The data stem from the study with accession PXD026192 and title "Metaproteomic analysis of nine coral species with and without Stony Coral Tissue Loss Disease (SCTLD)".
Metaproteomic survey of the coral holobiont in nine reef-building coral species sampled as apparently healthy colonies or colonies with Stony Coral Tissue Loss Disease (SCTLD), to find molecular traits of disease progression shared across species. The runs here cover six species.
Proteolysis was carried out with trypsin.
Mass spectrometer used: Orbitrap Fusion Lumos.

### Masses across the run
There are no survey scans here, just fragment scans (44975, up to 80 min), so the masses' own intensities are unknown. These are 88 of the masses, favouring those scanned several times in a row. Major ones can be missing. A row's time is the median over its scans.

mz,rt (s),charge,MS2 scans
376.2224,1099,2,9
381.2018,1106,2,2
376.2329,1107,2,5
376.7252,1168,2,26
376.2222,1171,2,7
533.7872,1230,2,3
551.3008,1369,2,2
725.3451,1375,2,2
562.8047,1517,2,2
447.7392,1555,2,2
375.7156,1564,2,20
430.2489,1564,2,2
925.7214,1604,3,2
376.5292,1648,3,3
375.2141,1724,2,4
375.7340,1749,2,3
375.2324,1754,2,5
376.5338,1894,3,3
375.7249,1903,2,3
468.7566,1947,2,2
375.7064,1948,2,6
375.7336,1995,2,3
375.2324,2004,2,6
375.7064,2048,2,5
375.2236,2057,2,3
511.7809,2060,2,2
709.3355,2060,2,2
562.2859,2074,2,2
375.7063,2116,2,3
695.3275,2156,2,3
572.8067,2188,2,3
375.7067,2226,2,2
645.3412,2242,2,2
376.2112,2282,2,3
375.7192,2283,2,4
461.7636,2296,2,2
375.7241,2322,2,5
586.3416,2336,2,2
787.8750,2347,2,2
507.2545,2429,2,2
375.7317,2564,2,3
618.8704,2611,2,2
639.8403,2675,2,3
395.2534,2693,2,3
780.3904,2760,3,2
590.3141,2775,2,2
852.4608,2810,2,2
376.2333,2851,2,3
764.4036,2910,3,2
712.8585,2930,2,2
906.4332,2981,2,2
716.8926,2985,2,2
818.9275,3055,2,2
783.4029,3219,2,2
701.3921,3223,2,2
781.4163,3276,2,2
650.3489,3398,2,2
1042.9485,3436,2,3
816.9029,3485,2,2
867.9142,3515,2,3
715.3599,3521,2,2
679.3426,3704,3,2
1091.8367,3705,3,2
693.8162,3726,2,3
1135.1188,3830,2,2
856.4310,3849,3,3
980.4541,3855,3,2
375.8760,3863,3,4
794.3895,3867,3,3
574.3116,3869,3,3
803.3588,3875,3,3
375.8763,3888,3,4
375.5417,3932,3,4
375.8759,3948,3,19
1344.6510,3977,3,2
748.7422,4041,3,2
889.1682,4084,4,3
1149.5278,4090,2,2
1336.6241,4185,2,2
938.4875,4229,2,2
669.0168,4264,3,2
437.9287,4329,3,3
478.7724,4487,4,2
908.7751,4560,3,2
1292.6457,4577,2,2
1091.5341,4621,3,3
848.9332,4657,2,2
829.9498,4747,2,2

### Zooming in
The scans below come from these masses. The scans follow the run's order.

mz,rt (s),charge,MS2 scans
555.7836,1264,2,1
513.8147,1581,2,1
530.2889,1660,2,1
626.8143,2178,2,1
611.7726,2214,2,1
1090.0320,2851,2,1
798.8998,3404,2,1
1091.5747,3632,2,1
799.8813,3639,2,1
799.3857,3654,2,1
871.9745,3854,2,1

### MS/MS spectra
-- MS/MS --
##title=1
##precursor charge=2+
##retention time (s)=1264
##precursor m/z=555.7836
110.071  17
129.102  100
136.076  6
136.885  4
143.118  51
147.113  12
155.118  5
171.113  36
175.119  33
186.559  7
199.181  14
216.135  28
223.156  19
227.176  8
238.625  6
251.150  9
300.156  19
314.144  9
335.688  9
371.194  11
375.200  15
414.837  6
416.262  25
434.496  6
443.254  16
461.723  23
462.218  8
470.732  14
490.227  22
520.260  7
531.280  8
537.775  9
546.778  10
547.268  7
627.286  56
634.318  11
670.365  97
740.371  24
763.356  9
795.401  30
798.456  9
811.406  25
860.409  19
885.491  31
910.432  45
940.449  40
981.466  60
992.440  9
Potential peptides:
- KADTYDIQR isolated at M+1 (secure)
Ions assigned:
| m/z | ion |
|---|---|
| 175.12 | y1 |
| 416.26 | y3 |
| 795.40 | y6 |
| 910.43 | y7 |
| 981.47 | y8 |
| 136.08 | imm Y |

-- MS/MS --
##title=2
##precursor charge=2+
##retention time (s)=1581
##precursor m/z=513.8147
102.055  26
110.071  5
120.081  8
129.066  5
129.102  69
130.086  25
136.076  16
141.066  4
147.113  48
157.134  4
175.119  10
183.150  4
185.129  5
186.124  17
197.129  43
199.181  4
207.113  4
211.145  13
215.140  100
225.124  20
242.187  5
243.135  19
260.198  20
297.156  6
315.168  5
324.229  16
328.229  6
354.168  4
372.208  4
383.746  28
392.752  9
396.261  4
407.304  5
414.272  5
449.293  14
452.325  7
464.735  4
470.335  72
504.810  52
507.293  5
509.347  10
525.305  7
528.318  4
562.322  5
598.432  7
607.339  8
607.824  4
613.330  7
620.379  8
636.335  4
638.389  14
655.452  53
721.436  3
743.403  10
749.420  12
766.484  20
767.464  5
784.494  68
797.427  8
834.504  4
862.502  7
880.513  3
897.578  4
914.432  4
Potential peptides:
- ELEGKPLLK (secure)
Ions assigned:
| m/z | ion |
|---|---|
| 147.11 | y1 |
| 260.20 | y2 |
| 470.34 | y4 |
| 598.43 | y5 |
| 655.45 | y6 |
| 328.23 | y6^2+ |
| 784.49 | y7 |
| 392.75 | y7^2+ |
| 897.58 | y8 |
| 449.29 | y8^2+ |
| 243.14 | b2 |
| 880.51 | b8 |
| 129.10 | y1-18 |
| 130.09 | y1-17 |
| 242.19 | y2-18 |
| 452.33 | y4-18 |
| 766.48 | y7-18 |
| 767.46 | y7-17 |
| 383.75 | y7-18^2+ |
| 225.12 | b2-18 |
| 354.17 | b3-18 |
| 636.34 | b6-18 |
| 749.42 | b7-18 |
| 862.50 | b8-18 |
| 102.06 | a1 |
| 215.14 | a2 |
| 504.81 | prec-18^2+ |
| 183.15 | int(PL-28) |
| 186.12 | int(GK) |
| 211.15 | int(PL) |
| 297.16 | int(EGK-18) |
| 315.17 | int(EGK) |
| 324.23 | int(PLL) |
| 396.26 | int(GKPL) |

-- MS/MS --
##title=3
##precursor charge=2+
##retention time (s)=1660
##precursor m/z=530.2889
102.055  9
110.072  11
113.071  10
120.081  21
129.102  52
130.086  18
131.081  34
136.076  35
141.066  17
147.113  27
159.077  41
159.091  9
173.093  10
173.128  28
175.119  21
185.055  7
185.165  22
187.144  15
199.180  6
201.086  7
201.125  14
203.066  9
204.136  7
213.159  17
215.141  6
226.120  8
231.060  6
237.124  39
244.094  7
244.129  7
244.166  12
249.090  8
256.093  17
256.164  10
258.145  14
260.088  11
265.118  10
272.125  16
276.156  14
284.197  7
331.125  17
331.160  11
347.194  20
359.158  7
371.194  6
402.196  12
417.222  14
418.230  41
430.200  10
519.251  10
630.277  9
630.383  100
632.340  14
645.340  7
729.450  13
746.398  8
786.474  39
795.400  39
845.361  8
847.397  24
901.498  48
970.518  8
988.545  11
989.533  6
Potential peptides:
- ASN[+0.9840]GVVLAAEK (secure)
Ions assigned:
| m/z | ion |
|---|---|
| 147.11 | y1 |
| 276.16 | y2 |
| 347.19 | y3 |
| 418.23 | y4 |
| 630.38 | y6 |
| 729.45 | y7 |
| 786.47 | y8 |
| 901.50 | y9 |
| 159.08 | b2 |
| 331.13 | b4 |
| 430.20 | b5 |
| 129.10 | y1-18 |
| 130.09 | y1-17 |
| 258.15 | y2-18 |
| 970.52 | y10-18 |
| 141.07 | b2-18 |
| 256.09 | b3-18 |
| 131.08 | a2 |
| 402.20 | a5 |
| 173.09 | int(AE-28) |
| 185.06 | int(SN[+0.9840]-18) |
| 185.17 | int(VL-28) |
| 201.09 | int(AE) |
| 203.07 | int(SN[+0.9840]) |
| 213.16 | int(VL) |
| 256.16 | int(GVV) |
| 260.09 | int(SN[+0.9840]G) |
| 272.13 | int(N[+0.9840]GV) |
| 284.20 | int(VLA) |
| 359.16 | int(SN[+0.9840]GV) |
| 371.19 | int(N[+0.9840]GVV) |
| 102.06 | imm E |

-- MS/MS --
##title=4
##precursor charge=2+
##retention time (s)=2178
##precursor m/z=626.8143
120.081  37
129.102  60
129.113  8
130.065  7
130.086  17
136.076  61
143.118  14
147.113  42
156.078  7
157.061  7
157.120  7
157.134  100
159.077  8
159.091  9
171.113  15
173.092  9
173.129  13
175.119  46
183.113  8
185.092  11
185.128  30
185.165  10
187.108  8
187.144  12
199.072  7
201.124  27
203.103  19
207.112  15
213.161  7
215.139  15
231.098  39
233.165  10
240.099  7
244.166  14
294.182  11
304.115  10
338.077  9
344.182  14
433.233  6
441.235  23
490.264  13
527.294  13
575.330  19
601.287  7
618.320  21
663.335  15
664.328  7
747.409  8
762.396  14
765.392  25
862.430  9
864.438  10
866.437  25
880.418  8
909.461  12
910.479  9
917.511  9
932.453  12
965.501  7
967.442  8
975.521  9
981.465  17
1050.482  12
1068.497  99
Potential peptides:
- AISDTFQTVN[+0.9840]R (secure)
Ions assigned:
| m/z | ion |
|---|---|
| 175.12 | y1 |
| 490.26 | y4 |
| 618.32 | y5 |
| 765.39 | y6 |
| 866.44 | y7 |
| 981.47 | y8 |
| 1068.50 | y9 |
| 185.13 | b2 |
| 1050.48 | y9-18 |
| 157.13 | a2 |
| 244.17 | a3 |
| 304.12 | int(SDT) |
| 120.08 | imm F |
| 129.11 | imm R |

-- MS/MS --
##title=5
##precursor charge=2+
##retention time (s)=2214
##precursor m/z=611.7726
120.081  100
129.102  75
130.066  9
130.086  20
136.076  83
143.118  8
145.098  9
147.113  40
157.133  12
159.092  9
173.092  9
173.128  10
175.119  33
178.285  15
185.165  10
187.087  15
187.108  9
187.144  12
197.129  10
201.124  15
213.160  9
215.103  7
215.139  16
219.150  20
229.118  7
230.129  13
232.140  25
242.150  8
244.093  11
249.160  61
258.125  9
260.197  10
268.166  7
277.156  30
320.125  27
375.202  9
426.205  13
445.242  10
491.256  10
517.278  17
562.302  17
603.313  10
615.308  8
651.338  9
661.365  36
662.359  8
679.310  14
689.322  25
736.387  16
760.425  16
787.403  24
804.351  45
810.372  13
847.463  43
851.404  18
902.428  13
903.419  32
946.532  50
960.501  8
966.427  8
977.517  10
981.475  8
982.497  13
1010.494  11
Potential peptides:
- DGFVDGN[+0.9840]VADGR (secure)
Ions assigned:
| m/z | ion |
|---|---|
| 175.12 | y1 |
| 232.14 | y2 |
| 517.28 | y5 |
| 689.32 | y7 |
| 804.35 | y8 |
| 903.42 | y9 |
| 320.13 | b3 |
| 244.09 | int(ADG) |
| 120.08 | imm F |

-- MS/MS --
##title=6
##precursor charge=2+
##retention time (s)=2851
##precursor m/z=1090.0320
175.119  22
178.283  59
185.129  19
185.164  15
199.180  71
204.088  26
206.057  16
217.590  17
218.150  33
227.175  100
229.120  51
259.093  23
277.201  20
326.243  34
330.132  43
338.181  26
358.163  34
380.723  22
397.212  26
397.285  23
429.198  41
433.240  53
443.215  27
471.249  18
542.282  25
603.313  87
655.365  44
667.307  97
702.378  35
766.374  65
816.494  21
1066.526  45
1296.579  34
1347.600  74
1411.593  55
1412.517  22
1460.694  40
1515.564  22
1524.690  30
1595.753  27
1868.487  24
Potential peptides:
- LLVEEAIN[+0.9840]DDNSVVSM[+15.9949]SQAK (secure)
Ions assigned:
| m/z | ion |
|---|---|
| 218.15 | y2 |
| 433.24 | y4 |
| 667.31 | y6 |
| 766.37 | y7 |
| 1066.53 | y10 |
| 1296.58 | y12 |
| 1411.59 | y13 |
| 1524.69 | y14 |
| 227.18 | b2 |
| 326.24 | b3 |
| 655.37 | b6 |
| 603.31 | y6-64 |
| 702.38 | y7-64 |
| 1347.60 | y13-64 |
| 1460.69 | y14-64 |
| 199.18 | a2 |
| 185.13 | int(AI) |
| 229.12 | int(VE) |
| 259.09 | int(EE) |
| 330.13 | int(EEA) |
| 358.16 | int(VEE) |
| 429.20 | int(VEEA) |
| 443.22 | int(EEAI) |

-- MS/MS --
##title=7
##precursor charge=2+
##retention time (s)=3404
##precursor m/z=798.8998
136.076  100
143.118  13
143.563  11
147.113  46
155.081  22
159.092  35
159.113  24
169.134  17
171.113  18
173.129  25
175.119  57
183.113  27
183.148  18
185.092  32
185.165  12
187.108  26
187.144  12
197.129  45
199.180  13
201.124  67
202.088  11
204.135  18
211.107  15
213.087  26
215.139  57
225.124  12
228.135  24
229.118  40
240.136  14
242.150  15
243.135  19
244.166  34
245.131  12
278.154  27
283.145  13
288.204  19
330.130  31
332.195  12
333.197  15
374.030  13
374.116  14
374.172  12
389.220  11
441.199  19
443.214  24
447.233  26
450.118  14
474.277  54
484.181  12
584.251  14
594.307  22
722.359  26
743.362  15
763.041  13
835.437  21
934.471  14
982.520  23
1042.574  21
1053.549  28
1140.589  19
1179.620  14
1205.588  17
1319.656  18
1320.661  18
Potential peptides:
- LNDNSAFLQFNWK (secure)
Ions assigned:
| m/z | ion |
|---|---|
| 147.11 | y1 |
| 333.20 | y2 |
| 447.23 | y3 |
| 594.31 | y4 |
| 722.36 | y5 |
| 835.44 | y6 |
| 982.52 | y7 |
| 1053.55 | y8 |
| 1140.59 | y9 |
| 228.14 | b2 |
| 211.11 | b2-17 |
| 159.09 | imm W |

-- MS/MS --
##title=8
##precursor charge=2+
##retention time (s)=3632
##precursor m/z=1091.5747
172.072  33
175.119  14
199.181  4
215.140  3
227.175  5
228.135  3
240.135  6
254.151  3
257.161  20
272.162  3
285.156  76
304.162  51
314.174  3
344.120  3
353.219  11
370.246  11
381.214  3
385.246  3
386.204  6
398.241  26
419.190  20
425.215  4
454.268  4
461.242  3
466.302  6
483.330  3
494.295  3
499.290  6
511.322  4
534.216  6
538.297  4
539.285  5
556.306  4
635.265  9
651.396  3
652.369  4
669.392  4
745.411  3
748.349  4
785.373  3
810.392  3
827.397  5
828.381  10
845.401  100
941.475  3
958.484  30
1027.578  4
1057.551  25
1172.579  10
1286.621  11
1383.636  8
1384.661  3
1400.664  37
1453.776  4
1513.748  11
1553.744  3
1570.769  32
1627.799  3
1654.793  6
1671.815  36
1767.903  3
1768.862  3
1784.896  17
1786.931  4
Potential peptides:
- GNLITGLAAGAQVYKM[+15.9949]SMANR (outside chance)
- GNLITGLAAGAQVYKMSM[+15.9949]ANR (outside chance)
Ions assigned (best match):
| m/z | ion |
|---|---|
| 175.12 | y1 |
| 1784.90 | y17 |
| 172.07 | b2 |
| 285.16 | b3 |
| 398.24 | b4 |
| 499.29 | b5 |
| 556.31 | b6 |
| 669.39 | b7 |
| 381.21 | b4-17 |
| 538.30 | b6-18 |
| 539.29 | b6-17 |
| 652.37 | b7-17 |
| 257.16 | a3 |
| 370.25 | a4 |
| 254.15 | int(ITG-18) |
| 272.16 | int(ITG) |
| 385.25 | int(LITG) |

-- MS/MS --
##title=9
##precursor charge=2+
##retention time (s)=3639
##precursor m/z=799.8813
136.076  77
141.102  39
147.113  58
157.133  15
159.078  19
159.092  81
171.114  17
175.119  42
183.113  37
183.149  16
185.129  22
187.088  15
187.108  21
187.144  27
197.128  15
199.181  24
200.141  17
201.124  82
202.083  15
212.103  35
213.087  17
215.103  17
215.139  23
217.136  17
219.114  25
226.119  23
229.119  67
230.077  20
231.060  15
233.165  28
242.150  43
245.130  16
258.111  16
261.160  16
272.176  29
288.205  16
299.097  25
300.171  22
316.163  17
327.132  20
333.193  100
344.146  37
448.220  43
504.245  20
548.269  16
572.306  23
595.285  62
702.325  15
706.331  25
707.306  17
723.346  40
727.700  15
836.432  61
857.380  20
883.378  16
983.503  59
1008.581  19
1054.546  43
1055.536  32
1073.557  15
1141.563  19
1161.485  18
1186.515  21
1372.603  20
Potential peptides:
- LN[+0.9840]DNSAFLQFN[+0.9840]WK (secure)
Ions assigned:
| m/z | ion |
|---|---|
| 147.11 | y1 |
| 333.19 | y2 |
| 448.22 | y3 |
| 595.29 | y4 |
| 723.35 | y5 |
| 836.43 | y6 |
| 983.50 | y7 |
| 1054.55 | y8 |
| 1141.56 | y9 |
| 229.12 | b2 |
| 344.15 | b3 |
| 316.16 | y2-17 |
| 201.12 | a2 |
| 159.08 | int(SA) |
| 202.08 | int(NS) |
| 219.11 | int(AF) |
| 230.08 | int(DN) |
| 231.06 | int(N[+0.9840]D) |
| 233.17 | int(FL-28) |
| 242.15 | int(LQ) |
| 261.16 | int(FL) |
| 504.25 | int(LQFN[+0.9840]) |
| 159.09 | imm W |

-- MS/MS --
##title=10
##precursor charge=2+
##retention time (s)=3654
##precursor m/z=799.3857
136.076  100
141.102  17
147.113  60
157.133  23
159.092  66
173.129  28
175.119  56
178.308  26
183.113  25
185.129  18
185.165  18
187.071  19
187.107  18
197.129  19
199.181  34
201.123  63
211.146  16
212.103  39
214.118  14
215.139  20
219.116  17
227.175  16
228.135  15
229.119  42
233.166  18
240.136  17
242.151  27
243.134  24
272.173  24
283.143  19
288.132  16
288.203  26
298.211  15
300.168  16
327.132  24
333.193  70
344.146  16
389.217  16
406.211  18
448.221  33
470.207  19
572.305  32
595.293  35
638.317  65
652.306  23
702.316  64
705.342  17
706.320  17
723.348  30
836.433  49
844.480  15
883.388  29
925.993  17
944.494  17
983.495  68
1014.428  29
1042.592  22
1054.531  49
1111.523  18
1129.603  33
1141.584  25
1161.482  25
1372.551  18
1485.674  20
Against scan 9, the neutral mass is about 0.99 Da lighter. Recurring here: that scan's y2, y3, y4, y5, y6, y7, y8 and y9. Moved by the same mass: scan 9's b2 to 228.14.
Potential peptides:
- LNDNSAFLQFN[+0.9840]WK (secure)
Ions assigned:
| m/z | ion |
|---|---|
| 147.11 | y1 |
| 333.19 | y2 |
| 448.22 | y3 |
| 595.29 | y4 |
| 723.35 | y5 |
| 836.43 | y6 |
| 983.50 | y7 |
| 1054.53 | y8 |
| 1141.58 | y9 |
| 228.14 | b2 |
| 706.32 | y5-17 |
| 389.22 | int(FLQ) |
| 159.09 | imm W |

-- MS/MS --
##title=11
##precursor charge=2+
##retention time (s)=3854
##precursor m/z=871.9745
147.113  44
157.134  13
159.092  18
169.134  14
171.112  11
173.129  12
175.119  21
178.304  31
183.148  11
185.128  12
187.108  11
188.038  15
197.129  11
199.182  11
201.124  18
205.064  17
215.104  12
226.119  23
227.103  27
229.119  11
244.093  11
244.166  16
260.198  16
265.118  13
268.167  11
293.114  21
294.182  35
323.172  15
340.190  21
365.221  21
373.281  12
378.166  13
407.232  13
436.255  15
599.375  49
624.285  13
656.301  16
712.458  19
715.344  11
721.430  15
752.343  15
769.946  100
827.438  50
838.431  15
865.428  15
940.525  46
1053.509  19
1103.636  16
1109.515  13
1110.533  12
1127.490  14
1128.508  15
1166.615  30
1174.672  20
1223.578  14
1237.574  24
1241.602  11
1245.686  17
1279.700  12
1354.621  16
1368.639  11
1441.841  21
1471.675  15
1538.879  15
Potential peptides:
- GM[+15.9949]PPVAAYLN[+0.9840]IPEIIK (probable)
Ions assigned:
| m/z | ion |
|---|---|
| 147.11 | y1 |
| 260.20 | y2 |
| 373.28 | y3 |
| 599.38 | y5 |
| 712.46 | y6 |
| 1103.64 | y9 |
| 1174.67 | y10 |
| 1441.84 | y13 |
| 1538.88 | y14 |
| 769.95 | y14^2+ |
| 205.06 | b2 |
| 268.17 | int(PVA) |
| 294.18 | int(PPV) |
| 365.22 | int(PPVA) |
| 436.26 | int(PPVAA) |

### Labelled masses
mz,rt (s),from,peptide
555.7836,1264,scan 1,KADTYDIQR isolated at M+1
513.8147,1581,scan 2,ELEGKPLLK
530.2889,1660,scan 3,ASN[+0.9840]GVVLAAEK
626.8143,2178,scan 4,AISDTFQTVN[+0.9840]R
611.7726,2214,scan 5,DGFVDGN[+0.9840]VADGR
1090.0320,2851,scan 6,LLVEEAIN[+0.9840]DDNSVVSM[+15.9949]SQAK
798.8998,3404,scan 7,LNDNSAFLQFNWK
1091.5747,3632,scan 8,GNLITGLAAGAQVYKM[+15.9949]SMANR (only a guess)
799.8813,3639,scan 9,LN[+0.9840]DNSAFLQFN[+0.9840]WK
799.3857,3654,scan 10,LNDNSAFLQFN[+0.9840]WK
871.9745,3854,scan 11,GM[+15.9949]PPVAAYLN[+0.9840]IPEIIK